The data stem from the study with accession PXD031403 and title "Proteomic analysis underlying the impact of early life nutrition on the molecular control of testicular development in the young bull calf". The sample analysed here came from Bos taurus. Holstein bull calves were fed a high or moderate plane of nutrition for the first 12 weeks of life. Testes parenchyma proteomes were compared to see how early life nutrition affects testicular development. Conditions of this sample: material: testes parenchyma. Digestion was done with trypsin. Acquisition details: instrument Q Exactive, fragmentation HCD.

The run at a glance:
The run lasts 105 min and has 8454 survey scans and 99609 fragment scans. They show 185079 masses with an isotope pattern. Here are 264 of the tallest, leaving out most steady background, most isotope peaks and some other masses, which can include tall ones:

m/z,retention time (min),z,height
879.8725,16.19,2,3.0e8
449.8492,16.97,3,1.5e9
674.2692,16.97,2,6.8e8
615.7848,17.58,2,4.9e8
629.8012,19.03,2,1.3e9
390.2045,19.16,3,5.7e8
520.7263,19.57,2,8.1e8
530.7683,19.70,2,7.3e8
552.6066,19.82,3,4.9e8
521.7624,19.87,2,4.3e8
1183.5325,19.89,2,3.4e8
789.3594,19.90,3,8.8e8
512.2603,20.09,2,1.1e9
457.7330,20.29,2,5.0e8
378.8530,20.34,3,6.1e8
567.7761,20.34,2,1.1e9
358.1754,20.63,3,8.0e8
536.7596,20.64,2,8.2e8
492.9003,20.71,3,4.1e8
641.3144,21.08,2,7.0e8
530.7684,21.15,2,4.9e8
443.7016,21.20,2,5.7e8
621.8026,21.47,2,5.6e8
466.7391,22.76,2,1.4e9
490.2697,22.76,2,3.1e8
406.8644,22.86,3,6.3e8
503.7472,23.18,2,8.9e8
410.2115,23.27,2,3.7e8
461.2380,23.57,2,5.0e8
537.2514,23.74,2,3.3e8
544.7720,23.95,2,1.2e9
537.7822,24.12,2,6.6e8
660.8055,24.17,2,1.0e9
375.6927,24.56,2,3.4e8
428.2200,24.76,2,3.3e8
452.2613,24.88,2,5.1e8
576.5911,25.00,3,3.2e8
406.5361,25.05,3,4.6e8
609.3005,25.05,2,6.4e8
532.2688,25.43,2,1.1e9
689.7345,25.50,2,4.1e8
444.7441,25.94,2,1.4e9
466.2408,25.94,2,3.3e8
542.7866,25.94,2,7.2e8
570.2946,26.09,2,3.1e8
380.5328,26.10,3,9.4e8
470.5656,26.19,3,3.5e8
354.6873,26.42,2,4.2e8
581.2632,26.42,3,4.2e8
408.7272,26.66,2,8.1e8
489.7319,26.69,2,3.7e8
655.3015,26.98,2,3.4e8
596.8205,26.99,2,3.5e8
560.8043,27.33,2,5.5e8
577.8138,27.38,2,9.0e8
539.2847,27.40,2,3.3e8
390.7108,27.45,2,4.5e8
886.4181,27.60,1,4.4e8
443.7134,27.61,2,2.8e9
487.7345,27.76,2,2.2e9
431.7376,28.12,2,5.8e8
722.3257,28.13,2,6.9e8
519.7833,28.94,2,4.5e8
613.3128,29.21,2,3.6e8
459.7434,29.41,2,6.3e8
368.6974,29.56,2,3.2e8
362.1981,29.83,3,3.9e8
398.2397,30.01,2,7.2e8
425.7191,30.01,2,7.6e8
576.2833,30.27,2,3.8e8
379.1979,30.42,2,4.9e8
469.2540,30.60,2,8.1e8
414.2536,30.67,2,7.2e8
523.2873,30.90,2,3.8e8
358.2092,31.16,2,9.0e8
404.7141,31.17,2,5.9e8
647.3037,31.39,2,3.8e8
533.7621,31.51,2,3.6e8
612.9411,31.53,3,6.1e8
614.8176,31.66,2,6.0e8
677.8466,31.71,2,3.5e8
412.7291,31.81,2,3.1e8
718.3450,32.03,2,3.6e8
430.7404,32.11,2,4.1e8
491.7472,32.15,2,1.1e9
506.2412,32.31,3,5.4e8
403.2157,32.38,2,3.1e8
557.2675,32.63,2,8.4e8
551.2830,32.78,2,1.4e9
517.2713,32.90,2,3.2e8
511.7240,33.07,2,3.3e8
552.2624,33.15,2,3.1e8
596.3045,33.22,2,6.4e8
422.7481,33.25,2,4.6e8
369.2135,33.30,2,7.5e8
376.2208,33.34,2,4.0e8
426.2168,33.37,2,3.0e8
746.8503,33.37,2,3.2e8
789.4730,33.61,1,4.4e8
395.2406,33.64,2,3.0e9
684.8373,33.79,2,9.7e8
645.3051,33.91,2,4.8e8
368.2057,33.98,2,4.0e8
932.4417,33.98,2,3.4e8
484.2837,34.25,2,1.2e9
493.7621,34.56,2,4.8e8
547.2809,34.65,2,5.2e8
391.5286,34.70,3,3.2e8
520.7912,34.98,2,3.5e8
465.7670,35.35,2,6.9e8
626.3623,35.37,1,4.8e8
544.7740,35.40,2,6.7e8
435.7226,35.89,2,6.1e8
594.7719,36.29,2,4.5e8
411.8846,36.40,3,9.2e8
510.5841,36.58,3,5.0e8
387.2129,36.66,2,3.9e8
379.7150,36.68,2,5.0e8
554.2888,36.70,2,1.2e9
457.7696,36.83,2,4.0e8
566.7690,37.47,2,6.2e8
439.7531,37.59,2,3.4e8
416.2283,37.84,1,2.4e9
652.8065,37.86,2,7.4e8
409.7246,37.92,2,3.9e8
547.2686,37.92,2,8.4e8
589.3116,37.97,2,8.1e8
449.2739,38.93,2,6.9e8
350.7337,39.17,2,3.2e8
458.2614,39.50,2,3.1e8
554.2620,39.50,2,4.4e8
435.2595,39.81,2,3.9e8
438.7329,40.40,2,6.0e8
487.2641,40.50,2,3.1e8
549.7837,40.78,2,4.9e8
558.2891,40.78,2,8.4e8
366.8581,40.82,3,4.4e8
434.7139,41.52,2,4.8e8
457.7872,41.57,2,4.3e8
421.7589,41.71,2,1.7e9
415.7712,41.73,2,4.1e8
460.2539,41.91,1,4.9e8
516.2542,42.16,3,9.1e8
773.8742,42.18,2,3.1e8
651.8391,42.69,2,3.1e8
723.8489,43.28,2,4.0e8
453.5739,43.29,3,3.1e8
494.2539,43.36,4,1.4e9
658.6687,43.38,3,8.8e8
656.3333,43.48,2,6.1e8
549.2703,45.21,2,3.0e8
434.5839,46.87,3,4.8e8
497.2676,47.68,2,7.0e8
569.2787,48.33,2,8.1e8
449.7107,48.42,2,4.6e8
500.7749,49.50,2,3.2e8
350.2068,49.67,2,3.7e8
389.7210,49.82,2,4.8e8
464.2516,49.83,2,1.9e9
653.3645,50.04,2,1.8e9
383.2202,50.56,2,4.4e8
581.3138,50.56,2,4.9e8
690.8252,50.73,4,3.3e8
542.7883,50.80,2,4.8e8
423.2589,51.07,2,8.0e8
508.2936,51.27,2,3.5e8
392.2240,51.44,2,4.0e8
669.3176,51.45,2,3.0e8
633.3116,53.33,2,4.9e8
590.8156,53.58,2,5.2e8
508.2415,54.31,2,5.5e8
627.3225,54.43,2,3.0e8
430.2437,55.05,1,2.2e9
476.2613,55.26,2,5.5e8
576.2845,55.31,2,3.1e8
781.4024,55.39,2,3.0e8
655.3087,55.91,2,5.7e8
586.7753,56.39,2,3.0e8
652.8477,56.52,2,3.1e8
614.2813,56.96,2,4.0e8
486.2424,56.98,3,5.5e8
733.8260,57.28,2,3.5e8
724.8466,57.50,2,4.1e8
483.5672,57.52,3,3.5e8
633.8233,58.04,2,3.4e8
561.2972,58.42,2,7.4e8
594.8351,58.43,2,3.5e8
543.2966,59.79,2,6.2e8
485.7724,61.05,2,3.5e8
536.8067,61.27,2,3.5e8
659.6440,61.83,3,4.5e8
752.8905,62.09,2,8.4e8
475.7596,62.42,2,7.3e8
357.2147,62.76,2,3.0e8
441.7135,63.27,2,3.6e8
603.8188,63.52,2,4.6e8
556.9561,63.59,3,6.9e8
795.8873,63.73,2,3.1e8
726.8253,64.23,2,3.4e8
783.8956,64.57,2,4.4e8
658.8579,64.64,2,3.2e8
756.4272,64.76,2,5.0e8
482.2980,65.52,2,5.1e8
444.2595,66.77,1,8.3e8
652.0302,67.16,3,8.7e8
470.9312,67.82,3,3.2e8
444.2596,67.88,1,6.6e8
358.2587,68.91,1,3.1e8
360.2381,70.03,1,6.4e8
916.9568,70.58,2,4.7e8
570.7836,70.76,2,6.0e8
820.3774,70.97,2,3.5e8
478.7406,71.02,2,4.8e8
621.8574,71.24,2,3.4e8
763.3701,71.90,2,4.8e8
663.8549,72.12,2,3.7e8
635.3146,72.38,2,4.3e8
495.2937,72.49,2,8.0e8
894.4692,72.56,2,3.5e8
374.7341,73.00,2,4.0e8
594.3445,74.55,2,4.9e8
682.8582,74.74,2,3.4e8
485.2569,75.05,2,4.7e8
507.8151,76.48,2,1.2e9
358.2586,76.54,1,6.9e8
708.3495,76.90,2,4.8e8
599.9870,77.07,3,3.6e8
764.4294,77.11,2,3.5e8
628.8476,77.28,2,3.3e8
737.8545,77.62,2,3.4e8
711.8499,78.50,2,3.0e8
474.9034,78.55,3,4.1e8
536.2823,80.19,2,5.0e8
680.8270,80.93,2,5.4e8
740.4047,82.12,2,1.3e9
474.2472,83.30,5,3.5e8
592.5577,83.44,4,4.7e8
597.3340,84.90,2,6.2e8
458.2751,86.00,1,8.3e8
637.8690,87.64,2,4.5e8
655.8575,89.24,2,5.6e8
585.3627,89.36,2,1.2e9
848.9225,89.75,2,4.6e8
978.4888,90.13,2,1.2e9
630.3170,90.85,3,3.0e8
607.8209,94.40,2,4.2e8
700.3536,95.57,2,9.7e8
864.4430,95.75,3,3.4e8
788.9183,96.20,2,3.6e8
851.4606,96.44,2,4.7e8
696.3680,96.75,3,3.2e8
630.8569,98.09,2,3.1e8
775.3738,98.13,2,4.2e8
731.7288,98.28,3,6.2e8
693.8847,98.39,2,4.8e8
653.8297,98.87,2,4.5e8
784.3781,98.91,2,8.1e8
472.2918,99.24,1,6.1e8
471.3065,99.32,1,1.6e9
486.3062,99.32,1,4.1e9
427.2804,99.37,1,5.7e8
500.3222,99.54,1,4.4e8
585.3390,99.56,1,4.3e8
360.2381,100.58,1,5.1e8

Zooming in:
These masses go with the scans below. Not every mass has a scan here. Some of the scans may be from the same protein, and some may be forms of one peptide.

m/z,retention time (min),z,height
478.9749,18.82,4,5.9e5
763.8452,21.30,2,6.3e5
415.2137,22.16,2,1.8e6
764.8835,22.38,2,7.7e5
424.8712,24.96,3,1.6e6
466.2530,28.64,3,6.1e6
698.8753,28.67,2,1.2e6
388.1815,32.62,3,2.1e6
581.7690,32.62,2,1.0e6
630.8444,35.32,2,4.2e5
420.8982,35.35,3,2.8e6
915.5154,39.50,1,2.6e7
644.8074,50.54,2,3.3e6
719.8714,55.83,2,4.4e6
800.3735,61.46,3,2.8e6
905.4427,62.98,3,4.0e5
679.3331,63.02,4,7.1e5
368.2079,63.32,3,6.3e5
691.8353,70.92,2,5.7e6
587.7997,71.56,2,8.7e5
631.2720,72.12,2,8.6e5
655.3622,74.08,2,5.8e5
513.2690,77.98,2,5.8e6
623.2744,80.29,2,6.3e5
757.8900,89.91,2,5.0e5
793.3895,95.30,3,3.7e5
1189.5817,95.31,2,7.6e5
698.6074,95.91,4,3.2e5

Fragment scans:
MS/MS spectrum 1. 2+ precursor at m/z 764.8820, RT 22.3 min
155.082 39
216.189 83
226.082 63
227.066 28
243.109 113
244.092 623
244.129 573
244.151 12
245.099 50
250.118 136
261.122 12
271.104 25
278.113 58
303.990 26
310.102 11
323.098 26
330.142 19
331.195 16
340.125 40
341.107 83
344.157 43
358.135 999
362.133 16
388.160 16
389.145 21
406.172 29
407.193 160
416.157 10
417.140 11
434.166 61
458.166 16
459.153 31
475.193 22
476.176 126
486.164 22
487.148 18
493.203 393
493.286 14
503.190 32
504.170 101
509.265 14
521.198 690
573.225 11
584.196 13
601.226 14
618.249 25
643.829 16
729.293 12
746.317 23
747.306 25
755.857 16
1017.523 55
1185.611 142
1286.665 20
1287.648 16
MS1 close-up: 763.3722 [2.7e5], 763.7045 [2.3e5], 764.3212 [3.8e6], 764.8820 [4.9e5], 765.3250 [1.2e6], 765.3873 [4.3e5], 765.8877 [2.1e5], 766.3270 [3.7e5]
Assignment: NQTPAPSAATTSAPSK
Match confidence: probable, 90%
Explained peaks: 1185.611 [y13]; 243.109 [b2]; 226.082 [b2-NH3]; 1017.523 [y11]; 344.157 [b3]; 1286.665 [y14]; 643.829 [y14 2+]; 331.195 [y3]; 509.265 [y11 2+]

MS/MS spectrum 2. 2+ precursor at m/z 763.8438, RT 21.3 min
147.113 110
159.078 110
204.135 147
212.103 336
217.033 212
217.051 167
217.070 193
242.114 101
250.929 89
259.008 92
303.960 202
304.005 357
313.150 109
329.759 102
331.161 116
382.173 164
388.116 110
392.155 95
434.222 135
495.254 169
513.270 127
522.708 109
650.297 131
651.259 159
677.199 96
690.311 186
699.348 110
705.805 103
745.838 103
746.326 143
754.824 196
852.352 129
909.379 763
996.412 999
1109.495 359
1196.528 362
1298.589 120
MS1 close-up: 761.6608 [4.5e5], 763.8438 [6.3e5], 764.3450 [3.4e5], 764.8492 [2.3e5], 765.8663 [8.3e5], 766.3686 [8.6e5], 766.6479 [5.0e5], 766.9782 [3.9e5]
Assignment: ASATSLSGSDSETEGK
Match confidence: confident, 99%
Explained peaks: 996.412 [y10]; 909.379 [y9]; 1196.528 [y12]; 1109.495 [y11]; 212.103 [b3-H2O]; 204.135 [y2]; 434.222 [y4]; 650.297 [y6]; 852.352 [y8]; 513.270 [b6-H2O]; 331.161 [b4]; 159.078 [b2]; 147.113 [y1]; 313.150 [b4-H2O]

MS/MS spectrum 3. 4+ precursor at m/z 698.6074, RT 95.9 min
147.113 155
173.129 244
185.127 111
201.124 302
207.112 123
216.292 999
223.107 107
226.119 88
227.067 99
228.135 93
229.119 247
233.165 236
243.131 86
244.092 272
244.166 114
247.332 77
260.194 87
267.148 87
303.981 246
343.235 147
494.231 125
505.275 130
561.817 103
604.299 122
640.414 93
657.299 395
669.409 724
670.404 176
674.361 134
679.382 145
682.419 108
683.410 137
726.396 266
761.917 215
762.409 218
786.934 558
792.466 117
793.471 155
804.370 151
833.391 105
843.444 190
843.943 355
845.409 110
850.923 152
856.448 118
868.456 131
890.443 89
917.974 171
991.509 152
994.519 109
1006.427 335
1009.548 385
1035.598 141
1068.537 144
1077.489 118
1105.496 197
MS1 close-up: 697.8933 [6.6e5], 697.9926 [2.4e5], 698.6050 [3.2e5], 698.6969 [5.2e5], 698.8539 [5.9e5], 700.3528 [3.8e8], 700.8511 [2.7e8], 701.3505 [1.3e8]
Assignment: HGGELYFSDVYASLELPEEIRTHK as its M+1 isotope
Match confidence: probable, 90%
Explained peaks: 657.299 [b6]; 1009.548 [y8]; 843.943 [y14 2+ iso1]; 1006.427 [b9]; 244.092 [int. GGE]; 726.396 [y12 2+]; 761.917 [y13 2+]; 1105.496 [b10]; 843.444 [y14 2+]; 147.113 [y1]; 804.370 [b7]; 505.275 [y8 2+]; 494.231 [b5]; 561.817 [y9 2+]; 267.148 [y2-NH3]

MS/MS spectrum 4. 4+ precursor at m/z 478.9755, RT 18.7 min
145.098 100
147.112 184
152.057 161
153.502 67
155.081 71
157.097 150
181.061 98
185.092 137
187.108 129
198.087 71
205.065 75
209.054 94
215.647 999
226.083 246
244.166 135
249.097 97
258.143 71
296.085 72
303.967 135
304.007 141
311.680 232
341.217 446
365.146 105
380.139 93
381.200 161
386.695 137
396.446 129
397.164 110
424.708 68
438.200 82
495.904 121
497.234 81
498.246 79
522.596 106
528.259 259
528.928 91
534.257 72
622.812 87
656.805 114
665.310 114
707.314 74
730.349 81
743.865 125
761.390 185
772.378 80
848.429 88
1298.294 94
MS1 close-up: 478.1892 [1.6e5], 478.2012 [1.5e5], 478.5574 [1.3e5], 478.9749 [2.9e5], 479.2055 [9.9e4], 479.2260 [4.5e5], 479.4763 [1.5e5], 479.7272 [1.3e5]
Assignment: ENSPGVQDHTSPGEHPPK
Match confidence: probable, 90%
Explained peaks: 341.217 [y3]; 528.259 [y15 3+]; 226.083 [b2-H2O]; 761.390 [y7]; 147.112 [y1]; 381.200 [y7 2+]; 244.166 [y2]; 396.446 [y15 4+]; 495.904 [y14 3+]; 656.805 [y12-NH3 2+]; 665.310 [y12 2+]; 848.429 [y8]; 497.234 [int. PGVQD]

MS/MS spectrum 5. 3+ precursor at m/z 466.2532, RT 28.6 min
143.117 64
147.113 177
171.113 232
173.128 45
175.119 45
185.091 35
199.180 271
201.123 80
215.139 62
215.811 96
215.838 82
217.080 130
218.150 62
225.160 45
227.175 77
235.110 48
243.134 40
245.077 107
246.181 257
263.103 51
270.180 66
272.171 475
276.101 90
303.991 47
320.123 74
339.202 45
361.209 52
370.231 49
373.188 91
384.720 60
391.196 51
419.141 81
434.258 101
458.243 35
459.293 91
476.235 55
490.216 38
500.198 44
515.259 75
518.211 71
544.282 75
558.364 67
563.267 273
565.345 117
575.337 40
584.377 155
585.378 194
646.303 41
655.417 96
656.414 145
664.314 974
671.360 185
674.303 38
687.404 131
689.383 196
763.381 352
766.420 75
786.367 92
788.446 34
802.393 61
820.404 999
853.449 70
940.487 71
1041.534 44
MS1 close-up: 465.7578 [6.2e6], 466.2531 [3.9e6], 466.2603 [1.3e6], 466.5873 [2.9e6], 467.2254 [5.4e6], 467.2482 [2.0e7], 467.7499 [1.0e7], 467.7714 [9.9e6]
Assignment: ILETSSSNPHLAK
Match confidence: probable, 90%
Explained peaks: 199.180 [a2]; 147.113 [y1]; 565.345 [y5]; 201.123 [y2-NH3]; 227.175 [b2]; 766.420 [y7]; 940.487 [y9]; 853.449 [y8]; 218.150 [y2]; 1041.534 [y10]
Likely co-fragmented peptide: LGVTSDDVK, charge 2, m/z 467.25; its peaks: 171.113 [b2]; 246.181 [y2]; 270.180 [b3]; 361.209 [y3]; 476.235 [y4]; 563.267 [y5]; 664.314 [y6]; 763.381 [y7]; 820.404 [y8]

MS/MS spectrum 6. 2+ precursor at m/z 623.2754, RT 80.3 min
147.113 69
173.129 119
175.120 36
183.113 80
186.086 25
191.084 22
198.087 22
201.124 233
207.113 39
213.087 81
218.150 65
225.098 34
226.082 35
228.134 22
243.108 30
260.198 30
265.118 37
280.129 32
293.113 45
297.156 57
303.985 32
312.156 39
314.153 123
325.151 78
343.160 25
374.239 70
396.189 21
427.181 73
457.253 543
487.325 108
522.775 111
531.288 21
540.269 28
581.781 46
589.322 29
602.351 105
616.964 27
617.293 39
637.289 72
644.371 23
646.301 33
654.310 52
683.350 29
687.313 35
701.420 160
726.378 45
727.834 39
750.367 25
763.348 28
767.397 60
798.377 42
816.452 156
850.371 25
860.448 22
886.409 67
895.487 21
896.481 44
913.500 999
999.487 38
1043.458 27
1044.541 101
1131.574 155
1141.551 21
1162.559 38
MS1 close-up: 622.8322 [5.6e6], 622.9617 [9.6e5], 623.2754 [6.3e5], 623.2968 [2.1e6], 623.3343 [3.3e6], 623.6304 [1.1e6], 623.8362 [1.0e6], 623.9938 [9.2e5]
Assignment: MANMDFVFDR
Match confidence: probable, 90%
Explained peaks: 798.377 [y6]; 175.120 [y1]; 683.350 [y5]; 1043.458 [y8]
Likely co-fragmented peptide: QNVAYEYLC(cam)HLEEAK, charge 3, m/z 622.96; its peaks: 147.113 [y1]; 218.150 [y2]; 243.108 [b2]; 589.322 [y5]; 726.378 [y6]; 886.409 [y7]; 999.487 [y8]; 1162.559 [y9]

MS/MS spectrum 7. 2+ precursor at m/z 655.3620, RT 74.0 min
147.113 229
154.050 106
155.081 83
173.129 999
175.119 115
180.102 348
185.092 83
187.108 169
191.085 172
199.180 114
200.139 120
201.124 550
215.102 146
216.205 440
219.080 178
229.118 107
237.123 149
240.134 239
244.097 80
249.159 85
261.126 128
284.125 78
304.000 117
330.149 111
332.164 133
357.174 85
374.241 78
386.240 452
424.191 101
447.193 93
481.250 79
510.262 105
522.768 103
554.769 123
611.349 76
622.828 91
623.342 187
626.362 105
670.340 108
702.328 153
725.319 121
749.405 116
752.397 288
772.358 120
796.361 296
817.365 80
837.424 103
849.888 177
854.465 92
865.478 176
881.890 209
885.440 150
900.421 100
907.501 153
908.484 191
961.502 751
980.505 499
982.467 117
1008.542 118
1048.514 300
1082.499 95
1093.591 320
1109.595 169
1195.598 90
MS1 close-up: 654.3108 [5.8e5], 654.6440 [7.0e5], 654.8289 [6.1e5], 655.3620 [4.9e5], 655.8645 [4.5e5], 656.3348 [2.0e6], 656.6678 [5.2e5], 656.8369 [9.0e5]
Assignment: TVTTGGFFIPAAK
Match confidence: probable, 90%
Explained peaks: 173.129 [a2]; 201.124 [b2]; 386.240 [y4]; 240.134 [int. PAA]; 147.113 [y1]; 1109.595 [y11]; 907.501 [y9]; 200.139 [y2-H2O]; 1008.542 [y10]
Likely co-fragmented peptide: M(ox)ALDIEIATYR, charge 2, m/z 656.33; its peaks: 175.119 [y1]; 219.080 [b2]; 332.164 [b3]; 447.193 [b4]; 752.397 [y6]; 865.478 [y7]; 980.505 [y8]; 1093.591 [y9]

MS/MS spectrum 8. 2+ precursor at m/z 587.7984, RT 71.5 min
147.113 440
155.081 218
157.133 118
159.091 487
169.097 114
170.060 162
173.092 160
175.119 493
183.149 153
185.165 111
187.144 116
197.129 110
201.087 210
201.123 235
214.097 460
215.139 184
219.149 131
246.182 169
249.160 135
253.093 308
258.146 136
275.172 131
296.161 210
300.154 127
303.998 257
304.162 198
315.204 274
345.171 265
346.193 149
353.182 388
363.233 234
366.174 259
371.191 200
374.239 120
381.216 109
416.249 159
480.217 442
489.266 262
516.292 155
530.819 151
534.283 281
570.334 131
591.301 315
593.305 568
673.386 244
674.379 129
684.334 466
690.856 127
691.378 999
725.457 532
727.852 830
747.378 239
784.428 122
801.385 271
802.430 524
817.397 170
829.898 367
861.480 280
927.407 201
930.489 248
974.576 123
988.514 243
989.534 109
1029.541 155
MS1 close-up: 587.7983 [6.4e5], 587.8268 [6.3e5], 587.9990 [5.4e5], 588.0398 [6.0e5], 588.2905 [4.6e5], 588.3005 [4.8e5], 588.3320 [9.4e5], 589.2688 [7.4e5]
Assignment: WWEAIDVQK
Match confidence: confident, 99%
Explained peaks: 802.430 [y7]; 159.091 [W immonium]; 147.113 [y1]; 345.171 [a2]; 489.266 [y4]; 673.386 [y6]; 988.514 [y8]; 258.146 [y2-NH3]; 275.172 [y2]; 374.239 [y3]

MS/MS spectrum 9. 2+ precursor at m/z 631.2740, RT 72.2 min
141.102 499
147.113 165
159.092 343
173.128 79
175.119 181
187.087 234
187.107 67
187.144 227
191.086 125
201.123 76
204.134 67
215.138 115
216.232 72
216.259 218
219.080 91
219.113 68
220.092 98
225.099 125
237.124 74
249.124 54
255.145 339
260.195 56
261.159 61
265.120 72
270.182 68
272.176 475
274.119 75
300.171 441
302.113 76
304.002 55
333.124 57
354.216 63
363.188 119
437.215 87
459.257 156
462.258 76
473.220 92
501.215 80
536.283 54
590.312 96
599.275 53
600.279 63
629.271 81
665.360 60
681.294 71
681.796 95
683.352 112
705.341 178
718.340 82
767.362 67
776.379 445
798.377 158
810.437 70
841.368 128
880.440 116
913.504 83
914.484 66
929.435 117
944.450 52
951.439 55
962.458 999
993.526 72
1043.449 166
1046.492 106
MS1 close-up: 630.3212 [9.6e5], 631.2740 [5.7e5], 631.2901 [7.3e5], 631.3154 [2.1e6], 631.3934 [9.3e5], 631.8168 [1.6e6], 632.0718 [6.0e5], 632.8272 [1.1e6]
Compared with scan 6, the neutral mass is about 16.00 Da heavier. The peaks in common include scan 6's y1, y5, y6 and y8.
Assignment: M(ox)ANMDFVFDR
Match confidence: probable, 90%
Explained peaks: 175.119 [y1]; 1043.449 [y8]; 798.377 [y6]; 191.086 [a2]; 683.352 [y5]; 219.080 [b2]; 437.215 [y3]; 333.124 [b3]; 536.283 [y4]; 599.275 [prec-CH4SO 2+]
Likely co-fragmented peptide: LWWADQVSEK, charge 2, m/z 631.32; its peaks: 147.113 [y1]; 300.171 [b2]; 363.188 [y3]; 462.258 [y4]; 590.312 [y5]; 705.341 [y6]; 776.379 [y7]; 962.458 [y8]

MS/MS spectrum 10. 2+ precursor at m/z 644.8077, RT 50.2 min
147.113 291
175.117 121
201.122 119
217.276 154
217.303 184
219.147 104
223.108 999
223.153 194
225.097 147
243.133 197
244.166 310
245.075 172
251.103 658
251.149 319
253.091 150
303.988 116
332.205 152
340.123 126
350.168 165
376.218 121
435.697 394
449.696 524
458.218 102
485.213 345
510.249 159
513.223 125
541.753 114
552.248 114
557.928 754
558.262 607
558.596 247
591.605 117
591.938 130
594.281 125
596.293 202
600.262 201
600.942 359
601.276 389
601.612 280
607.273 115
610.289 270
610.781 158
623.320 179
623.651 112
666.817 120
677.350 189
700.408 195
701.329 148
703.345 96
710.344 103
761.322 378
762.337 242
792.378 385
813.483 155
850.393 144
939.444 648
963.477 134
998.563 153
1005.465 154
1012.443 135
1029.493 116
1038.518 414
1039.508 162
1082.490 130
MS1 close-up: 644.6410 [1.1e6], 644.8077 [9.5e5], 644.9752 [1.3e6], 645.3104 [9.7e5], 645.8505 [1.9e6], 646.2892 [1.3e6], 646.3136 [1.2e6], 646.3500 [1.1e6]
Assignment: SYVFDSDVASAK
Match confidence: confident, 99%
Explained peaks: 223.108 [a2]; 251.103 [b2]; 939.444 [y9]; 1038.518 [y10]; 792.378 [y8]; 147.113 [y1]; 677.350 [y7]; 350.168 [b3]; 376.218 [y4]; 201.122 [y2-NH3]

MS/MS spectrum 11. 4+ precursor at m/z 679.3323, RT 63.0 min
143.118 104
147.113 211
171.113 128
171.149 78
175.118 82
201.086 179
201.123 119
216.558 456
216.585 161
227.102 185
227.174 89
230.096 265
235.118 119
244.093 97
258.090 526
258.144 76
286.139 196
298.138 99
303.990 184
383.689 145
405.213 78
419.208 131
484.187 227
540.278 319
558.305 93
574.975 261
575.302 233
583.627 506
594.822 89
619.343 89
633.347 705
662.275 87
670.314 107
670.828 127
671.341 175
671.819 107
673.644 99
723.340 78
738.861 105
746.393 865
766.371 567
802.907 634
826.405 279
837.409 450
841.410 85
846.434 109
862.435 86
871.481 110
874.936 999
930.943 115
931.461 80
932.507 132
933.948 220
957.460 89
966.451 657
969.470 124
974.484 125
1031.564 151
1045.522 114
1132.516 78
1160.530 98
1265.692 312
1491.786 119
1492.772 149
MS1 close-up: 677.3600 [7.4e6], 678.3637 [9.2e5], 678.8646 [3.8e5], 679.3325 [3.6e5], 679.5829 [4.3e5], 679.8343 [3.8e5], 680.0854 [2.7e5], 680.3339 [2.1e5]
Assignment: KPEAGGPEAEPC(cam)PEPHVEALETLTR
Match confidence: probable, 90%
Explained peaks: 874.936 [y15 2+]; 746.393 [y13 2+]; 633.347 [y11 2+]; 966.451 [b10]; 766.371 [b8]; 258.090 [int. PC(cam)]; 583.627 [y15 3+]; 837.409 [b9]; 540.278 [b6]; 1265.692 [y11]; 826.405 [y14 2+]; 230.096 [int. PC(cam)-CO]; 484.187 [int. EPC(cam)P]; 227.102 [int. PE]; 201.086 [int. EA]; 1031.564 [y9]; 383.689 [b8 2+]; 932.507 [y8]; 419.208 [b9 2+]; 235.118 [int. PH]; 1491.786 [y13]; 930.943 [y16-NH3 2+]; 298.138 [int. PEA]; 619.343 [y5]; 175.118 [y1]

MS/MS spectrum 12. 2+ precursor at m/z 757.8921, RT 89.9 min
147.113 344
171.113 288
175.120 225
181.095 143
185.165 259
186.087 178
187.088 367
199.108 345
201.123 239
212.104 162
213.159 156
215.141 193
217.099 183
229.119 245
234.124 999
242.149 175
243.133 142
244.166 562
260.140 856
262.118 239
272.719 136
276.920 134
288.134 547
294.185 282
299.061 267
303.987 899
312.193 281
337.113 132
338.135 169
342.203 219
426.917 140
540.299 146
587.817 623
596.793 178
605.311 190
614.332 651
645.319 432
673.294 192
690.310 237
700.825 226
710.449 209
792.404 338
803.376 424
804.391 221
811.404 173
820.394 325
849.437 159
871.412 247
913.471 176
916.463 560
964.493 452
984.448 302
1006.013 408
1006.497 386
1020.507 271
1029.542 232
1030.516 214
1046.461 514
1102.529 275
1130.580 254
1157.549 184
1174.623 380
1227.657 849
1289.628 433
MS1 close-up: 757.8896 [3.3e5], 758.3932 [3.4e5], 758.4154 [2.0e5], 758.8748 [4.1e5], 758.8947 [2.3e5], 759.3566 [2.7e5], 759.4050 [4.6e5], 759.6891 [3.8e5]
Assignment: TWPTILDTDDIPK
Match confidence: confident, 99%
Explained peaks: 260.140 [a2]; 1227.657 [y11]; 614.332 [y11 2+]; 244.166 [y2]; 916.463 [y8]; 288.134 [b2]; 803.376 [y7]; 147.113 [y1]; 312.193 [int. PTI]; 1130.580 [y10]; 1029.542 [y9]; 342.203 [int. ILD]; 605.311 [y11-H2O 2+]; 540.299 [int. PTILD]

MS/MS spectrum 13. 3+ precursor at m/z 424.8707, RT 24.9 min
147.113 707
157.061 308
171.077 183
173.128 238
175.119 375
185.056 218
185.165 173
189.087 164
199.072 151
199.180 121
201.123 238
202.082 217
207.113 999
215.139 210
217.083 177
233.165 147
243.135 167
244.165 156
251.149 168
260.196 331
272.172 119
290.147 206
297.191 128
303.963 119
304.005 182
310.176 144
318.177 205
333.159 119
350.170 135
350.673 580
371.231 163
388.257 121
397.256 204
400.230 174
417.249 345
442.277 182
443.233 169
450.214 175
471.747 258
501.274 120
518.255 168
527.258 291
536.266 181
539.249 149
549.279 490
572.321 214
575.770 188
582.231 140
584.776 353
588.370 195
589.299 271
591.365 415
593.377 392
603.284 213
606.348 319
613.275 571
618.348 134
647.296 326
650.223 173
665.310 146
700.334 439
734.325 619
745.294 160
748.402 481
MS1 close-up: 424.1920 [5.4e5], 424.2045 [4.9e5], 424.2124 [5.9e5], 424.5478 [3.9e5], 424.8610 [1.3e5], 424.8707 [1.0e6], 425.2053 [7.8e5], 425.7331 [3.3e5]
Assignment: SNEGHC(cam)SLQIK
Match confidence: confident, 99%
Explained peaks: 147.113 [y1]; 748.402 [y6]; 584.776 [y10-NH3 2+]; 260.196 [y2]; 527.258 [y9-H2O 2+]; 471.747 [y8 2+]; 185.056 [b2-NH3]; 202.082 [b2]; 588.370 [y5]; 536.266 [y9 2+]; 443.233 [y7 2+]; 371.231 [y3-NH3]; 388.257 [y3]

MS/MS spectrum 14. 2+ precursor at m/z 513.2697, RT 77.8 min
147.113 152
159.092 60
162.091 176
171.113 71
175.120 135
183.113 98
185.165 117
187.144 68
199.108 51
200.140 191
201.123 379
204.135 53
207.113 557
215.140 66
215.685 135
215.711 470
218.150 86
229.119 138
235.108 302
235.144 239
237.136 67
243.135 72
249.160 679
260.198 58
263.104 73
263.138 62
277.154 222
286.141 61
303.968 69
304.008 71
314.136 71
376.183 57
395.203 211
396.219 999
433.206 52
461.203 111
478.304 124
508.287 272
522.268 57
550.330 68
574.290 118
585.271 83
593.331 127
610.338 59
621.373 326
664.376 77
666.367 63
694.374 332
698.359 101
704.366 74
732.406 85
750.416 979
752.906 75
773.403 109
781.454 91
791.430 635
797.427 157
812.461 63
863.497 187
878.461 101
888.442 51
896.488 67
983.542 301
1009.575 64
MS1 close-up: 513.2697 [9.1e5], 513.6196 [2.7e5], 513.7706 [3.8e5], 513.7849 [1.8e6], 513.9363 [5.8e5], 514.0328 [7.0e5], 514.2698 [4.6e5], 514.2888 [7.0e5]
Assignment: FSPTDFLAK
Match confidence: confident, 99%
Explained peaks: 396.219 [y7 2+]; 791.430 [y7]; 207.113 [a2]; 201.123 [y2-NH3]; 694.374 [y6]; 235.108 [b2]; 200.140 [y2-H2O]; 147.113 [y1]; 593.331 [y5]; 478.304 [y4]; 574.290 [int. PTDFL]; 461.203 [int. PTDF]; 878.461 [y8]; 218.150 [y2]; 314.136 [int. PTD]; 286.141 [int. SPT]; 433.206 [b4]
Likely co-fragmented peptide: YLELLGYR, charge 2, m/z 513.78; its peaks: 175.120 [y1]; 277.154 [b2]; 395.203 [y3]; 508.287 [y4]; 621.373 [y5]; 750.416 [y6]; 863.497 [y7]

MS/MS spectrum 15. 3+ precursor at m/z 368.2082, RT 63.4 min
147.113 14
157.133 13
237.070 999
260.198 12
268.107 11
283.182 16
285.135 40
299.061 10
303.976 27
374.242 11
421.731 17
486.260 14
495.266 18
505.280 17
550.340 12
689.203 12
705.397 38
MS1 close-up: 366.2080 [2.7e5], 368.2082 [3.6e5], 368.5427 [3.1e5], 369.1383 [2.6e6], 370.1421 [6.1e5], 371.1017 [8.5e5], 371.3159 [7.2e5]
Assignment: LFHSLMNLK
Match confidence: probable, 90%
Explained peaks: 705.397 [y6]; 495.266 [y8 2+]; 421.731 [y7 2+]; 505.280 [y4]; 147.113 [y1]; 486.260 [y8-H2O 2+]; 260.198 [y2]; 374.242 [y3]

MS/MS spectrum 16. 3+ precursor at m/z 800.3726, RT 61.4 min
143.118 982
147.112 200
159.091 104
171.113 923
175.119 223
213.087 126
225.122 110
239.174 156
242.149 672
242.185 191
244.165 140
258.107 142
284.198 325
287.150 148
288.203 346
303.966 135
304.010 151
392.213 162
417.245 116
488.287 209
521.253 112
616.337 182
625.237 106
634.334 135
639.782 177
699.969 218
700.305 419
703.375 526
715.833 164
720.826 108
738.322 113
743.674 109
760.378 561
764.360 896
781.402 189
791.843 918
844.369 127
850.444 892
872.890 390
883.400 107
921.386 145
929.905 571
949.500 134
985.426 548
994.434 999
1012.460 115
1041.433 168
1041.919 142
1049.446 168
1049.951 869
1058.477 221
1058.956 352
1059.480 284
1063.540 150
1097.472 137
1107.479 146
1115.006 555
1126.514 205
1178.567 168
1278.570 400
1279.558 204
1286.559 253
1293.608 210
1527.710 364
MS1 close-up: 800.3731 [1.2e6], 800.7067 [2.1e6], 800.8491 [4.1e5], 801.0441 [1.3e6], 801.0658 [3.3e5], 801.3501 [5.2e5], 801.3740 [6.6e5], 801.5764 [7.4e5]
Assignment: AVLQENGC(cam)PHDDNVFSQAELR
Match confidence: confident, 99%
Explained peaks: 994.434 [y17 2+]; 143.118 [a2]; 171.113 [b2]; 764.360 [y13 2+]; 850.444 [y7]; 1049.951 [y18-NH3 2+]; 242.149 [int. LQ]; 929.905 [y16 2+]; 1115.006 [y19 2+]; 985.426 [y17-H2O 2+]; 703.375 [y6]; 872.890 [y15 2+]; 1527.710 [y13]; 288.203 [y2]; 284.198 [b3]; 175.119 [y1]; 1058.477 [y18 2+]; 1293.608 [y11]; 488.287 [y4]; 616.337 [y5]; 1178.567 [y10]; 1049.446 [y18-H2O 2+]; 715.833 [y12 2+]; 1063.540 [y9]; 921.386 [y16-NH3 2+]; 258.107 [int. QE]; 949.500 [y8]; 844.369 [y14 2+]; 417.245 [y3]; 743.674 [y19 3+]; 883.400 [b16-H2O 2+]

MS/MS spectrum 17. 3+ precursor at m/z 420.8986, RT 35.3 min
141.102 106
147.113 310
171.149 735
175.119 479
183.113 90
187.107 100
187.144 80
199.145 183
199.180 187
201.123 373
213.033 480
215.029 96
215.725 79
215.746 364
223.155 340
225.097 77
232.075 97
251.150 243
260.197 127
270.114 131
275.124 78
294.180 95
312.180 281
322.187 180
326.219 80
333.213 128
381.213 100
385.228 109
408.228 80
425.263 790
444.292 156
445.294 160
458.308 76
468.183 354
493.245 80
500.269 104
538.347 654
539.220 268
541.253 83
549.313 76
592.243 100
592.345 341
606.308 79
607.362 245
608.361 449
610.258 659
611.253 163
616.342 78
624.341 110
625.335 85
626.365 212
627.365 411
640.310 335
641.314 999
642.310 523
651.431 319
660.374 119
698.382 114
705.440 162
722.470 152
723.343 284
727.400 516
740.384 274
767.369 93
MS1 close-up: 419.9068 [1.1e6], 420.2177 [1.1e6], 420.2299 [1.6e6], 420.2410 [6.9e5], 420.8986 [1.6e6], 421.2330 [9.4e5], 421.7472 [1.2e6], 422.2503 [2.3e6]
Assignment: HSNEAALILHR
Match confidence: confident, 99%
Explained peaks: 425.263 [y3]; 610.258 [b6]; 538.347 [y4]; 175.119 [y1]; 468.183 [b4]; 651.431 [y5]; 723.343 [b7]; 312.180 [y2]; 539.220 [b5]; 705.440 [y6-NH3]; 722.470 [y6]; 270.114 [b5 2+]; 592.243 [b6-H2O]; 326.219 [y5 2+]; 225.097 [b2]

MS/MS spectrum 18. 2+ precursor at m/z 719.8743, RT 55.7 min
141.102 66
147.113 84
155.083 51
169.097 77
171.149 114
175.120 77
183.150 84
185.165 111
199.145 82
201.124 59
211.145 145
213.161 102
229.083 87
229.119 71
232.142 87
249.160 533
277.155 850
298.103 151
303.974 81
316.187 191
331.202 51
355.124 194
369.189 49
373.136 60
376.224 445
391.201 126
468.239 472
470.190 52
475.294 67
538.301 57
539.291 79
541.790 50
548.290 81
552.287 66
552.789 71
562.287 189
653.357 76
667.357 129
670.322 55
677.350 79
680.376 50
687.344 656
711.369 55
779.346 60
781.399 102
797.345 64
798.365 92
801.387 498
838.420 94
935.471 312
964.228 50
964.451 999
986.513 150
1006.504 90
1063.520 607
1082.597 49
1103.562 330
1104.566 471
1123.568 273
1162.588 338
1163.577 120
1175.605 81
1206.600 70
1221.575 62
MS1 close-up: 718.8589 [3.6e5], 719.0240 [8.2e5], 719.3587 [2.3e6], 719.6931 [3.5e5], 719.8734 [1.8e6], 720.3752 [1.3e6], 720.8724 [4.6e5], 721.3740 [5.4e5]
Assignment: YLVVYNPSEQAR
Match confidence: probable, 90%
Explained peaks: 964.451 [y8]; 277.155 [b2]; 687.344 [y6]; 1063.520 [y9]; 249.160 [a2]; 801.387 [y7]; 376.224 [b3]; 1162.588 [y10]; 171.149 [int. VV-CO]; 185.165 [int. LV-CO]; 213.161 [int. LV]; 199.145 [int. VV]; 175.120 [y1]; 475.294 [b4]; 670.322 [y6-NH3]

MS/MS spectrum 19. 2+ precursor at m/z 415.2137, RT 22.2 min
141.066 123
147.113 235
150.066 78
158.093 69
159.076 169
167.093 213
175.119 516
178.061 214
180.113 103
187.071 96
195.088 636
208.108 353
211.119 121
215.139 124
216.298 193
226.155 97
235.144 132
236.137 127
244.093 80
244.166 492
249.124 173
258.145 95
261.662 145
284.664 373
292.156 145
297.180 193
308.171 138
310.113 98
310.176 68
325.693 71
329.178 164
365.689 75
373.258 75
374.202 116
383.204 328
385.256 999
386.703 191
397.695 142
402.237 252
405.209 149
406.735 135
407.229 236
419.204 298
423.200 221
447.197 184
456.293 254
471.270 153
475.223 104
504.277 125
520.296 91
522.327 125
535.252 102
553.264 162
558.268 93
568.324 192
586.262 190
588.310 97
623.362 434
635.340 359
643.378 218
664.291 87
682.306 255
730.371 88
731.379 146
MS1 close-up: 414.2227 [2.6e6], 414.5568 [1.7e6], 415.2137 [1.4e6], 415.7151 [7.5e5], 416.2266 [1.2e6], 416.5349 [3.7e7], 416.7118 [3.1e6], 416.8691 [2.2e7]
Assignment: GHLDYPK
Match confidence: confident, 99%
Explained peaks: 195.088 [b2]; 244.166 [y2]; 635.340 [y5]; 407.229 [y3]; 147.113 [y1]; 423.200 [b4]; 167.093 [a2]; 386.703 [y6 2+]; 586.262 [b5]; 308.171 [b3]; 226.155 [y2-H2O]; 558.268 [a5]

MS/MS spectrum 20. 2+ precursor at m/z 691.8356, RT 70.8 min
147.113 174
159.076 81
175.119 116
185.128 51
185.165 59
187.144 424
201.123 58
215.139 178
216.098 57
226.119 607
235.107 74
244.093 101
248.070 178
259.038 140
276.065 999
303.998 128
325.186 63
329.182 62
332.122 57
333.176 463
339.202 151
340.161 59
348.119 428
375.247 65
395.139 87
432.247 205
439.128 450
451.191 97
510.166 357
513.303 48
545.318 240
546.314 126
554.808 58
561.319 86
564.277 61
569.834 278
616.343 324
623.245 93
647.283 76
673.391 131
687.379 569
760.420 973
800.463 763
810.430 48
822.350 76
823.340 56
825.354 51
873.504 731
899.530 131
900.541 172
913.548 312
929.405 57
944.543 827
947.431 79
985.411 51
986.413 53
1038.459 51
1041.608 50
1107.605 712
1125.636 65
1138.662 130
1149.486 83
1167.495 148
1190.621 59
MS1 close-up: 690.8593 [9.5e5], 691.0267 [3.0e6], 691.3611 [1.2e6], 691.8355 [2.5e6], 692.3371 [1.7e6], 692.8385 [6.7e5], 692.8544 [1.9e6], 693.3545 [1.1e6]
Assignment: DC(cam)YALSQLVGEK
Match confidence: confident, 99%
Explained peaks: 276.065 [b2]; 760.420 [y7]; 944.543 [y9]; 873.504 [y8]; 1107.605 [y10]; 333.176 [y3]; 439.128 [b3]; 510.166 [b4]; 432.247 [y4]; 248.070 [a2]; 147.113 [y1]; 673.391 [y6]; 623.245 [b5]; 395.139 [int. C(cam)YA]; 235.107 [int. YA]; 329.182 [int. LSQ]; 201.123 [int. LS]; 216.098 [int. SQ]; 185.128 [int. AL]
Likely co-fragmented peptide: LTDQVM(ox)QNPQVLAALQER, charge 3, m/z 690.69; its peaks: 175.119 [y1]; 215.139 [b2]; 616.343 [y5]; 687.379 [y6]; 800.463 [y7]; 899.530 [y8]

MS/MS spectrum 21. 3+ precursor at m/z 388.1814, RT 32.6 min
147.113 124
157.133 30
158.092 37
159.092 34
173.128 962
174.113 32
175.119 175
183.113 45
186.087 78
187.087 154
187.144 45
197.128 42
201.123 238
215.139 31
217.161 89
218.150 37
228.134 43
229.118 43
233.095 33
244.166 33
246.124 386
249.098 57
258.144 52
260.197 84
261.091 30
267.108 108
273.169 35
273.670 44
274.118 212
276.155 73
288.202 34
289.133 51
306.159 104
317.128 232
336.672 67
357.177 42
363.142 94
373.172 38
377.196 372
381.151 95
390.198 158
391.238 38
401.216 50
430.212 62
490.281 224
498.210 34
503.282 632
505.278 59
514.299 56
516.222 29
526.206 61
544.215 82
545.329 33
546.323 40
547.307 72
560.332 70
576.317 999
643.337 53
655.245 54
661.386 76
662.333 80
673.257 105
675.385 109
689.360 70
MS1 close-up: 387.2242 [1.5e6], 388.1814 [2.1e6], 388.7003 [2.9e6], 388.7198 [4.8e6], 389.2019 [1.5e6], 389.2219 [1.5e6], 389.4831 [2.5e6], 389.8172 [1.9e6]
Assignment: EHNYEIAMR
Match confidence: confident, 99%
Explained peaks: 377.196 [y3]; 490.281 [y4]; 175.119 [y1]; 267.108 [b2]; 673.257 [b5]; 306.159 [y2]; 381.151 [b3]; 363.142 [b3-H2O]; 544.215 [b4]; 526.206 [b4-H2O]; 249.098 [b2-H2O]; 655.245 [b5-H2O]; 289.133 [y2-NH3]; 158.092 [y1-NH3]; 516.222 [a4]
Likely co-fragmented peptide: TVANMIK, charge 2, m/z 388.72; its peaks: 147.113 [y1]; 201.123 [b2]; 260.197 [y2]; 391.238 [y3]; 505.278 [y4]; 576.317 [y5]; 675.385 [y6]

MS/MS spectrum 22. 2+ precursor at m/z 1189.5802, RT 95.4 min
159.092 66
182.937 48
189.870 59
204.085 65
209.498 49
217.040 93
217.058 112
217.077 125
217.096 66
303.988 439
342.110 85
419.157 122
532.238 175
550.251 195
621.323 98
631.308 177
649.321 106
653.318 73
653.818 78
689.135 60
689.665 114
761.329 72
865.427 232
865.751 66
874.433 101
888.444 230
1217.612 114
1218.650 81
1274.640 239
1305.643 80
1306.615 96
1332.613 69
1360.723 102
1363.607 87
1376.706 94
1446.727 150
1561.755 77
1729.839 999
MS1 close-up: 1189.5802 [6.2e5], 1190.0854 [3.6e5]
Assignment: VSEYGLPADATGPFVLSGYSGYK
Match confidence: probable, 90%
Explained peaks: 1729.839 [y17]; 1274.640 [y12]; 865.427 [y17 2+]; 631.308 [b6-H2O]; 1446.727 [y14]; 1217.612 [y11]; 649.321 [b6]; 874.433 [y8]; 621.323 [a6]; 1561.755 [y15]

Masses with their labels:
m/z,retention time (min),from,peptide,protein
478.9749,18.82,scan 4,ENSPGVQDHTSPGEHPPK,ARHGAP31
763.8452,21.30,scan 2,ASATSLSGSDSETEGK,CMTR1
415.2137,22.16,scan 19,GHLDYPK,MAN2A1
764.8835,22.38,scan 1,NQTPAPSAATTSAPSK,DIP2B
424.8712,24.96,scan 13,SNEGHC(cam)SLQIK,CMTR1
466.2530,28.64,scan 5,ILETSSSNPHLAK,MAN2A1
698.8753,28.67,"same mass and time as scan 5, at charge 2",ILETSSSNPHLAK,MAN2A1
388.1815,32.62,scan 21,EHNYEIAMR,MAN2A1
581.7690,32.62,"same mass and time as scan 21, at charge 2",EHNYEIAMR,MAN2A1
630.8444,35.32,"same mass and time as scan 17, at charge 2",HSNEAALILHR,MAN2A1
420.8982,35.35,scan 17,HSNEAALILHR,MAN2A1
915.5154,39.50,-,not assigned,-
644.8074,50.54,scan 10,SYVFDSDVASAK,LRPPRC
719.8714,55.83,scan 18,YLVVYNPSEQAR,MAN2A1
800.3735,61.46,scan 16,AVLQENGC(cam)PHDDNVFSQAELR,LRPPRC
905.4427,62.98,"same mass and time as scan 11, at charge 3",KPEAGGPEAEPC(cam)PEPHVEALETLTR,WDR91
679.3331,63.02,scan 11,KPEAGGPEAEPC(cam)PEPHVEALETLTR,WDR91
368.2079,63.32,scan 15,LFHSLMNLK,MAN2A1
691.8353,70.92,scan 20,DC(cam)YALSQLVGEK,AS3MT
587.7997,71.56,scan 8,WWEAIDVQK,MAN2A1
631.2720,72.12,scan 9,M(ox)ANMDFVFDR,CMTR1
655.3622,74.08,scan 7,TVTTGGFFIPAAK,ARHGAP31
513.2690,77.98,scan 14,FSPTDFLAK,LRPPRC
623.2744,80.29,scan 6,MANMDFVFDR,CMTR1
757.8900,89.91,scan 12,TWPTILDTDDIPK,a variant or close relative of DIP2B
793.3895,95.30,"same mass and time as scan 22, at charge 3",VSEYGLPADATGPFVLSGYSGYK,WDR91
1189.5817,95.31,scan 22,VSEYGLPADATGPFVLSGYSGYK,WDR91
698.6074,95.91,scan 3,HGGELYFSDVYASLELPEEIRTHK as its M+1 isotope,AS3MT

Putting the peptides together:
- Scans 1 and 12: 2 peptides of Disco interacting B (DIP2B, F1MLE1) or of its close relatives.
- Scans 2, 6, 9 and 13: 3 peptides of Cap-specific mRNA (nucleoside-2'-O-)-methyltransferase 1 (CMTR1, A2VE39). These scans cover residues 45-60, 240-249 and 499-509 of its 835 residues.
- Scans 3 and 20: 2 peptides of Arsenite methyltransferase (AS3MT, Q58DQ0). These scans cover residues 84-95 and 177-200 of its 374 residues.
- Scans 4 and 7: 2 peptides of Rho GTPase activating protein 31 (ARHGAP31, A0A3Q1MUB3). These scans cover residues 367-379 and 1077-1094 of its 1451 residues.
- Scans 5, 8, 15, 17, 18, 19 and 21: 7 peptides of Alpha-mannosidase (MAN2A1, F1N7T2). These scans cover residues 29-35, 223-231, 589-597, 650-661, 721-733, 874-882 and 1063-1073 of its 1168 residues.
- Scans 10, 14 and 16: 3 peptides of Leucine-rich PPR motif-containing protein, mitochondrial (LRPPRC, A0AAA9SR44). These scans cover residues 180-188, 494-514 and 1337-1348 of its 1404 residues.
- Scans 11 and 22: 2 peptides of WD repeat-containing protein 91 (WDR91, Q2HJE1). These scans cover residues 354-378 and 639-661 of its 746 residues.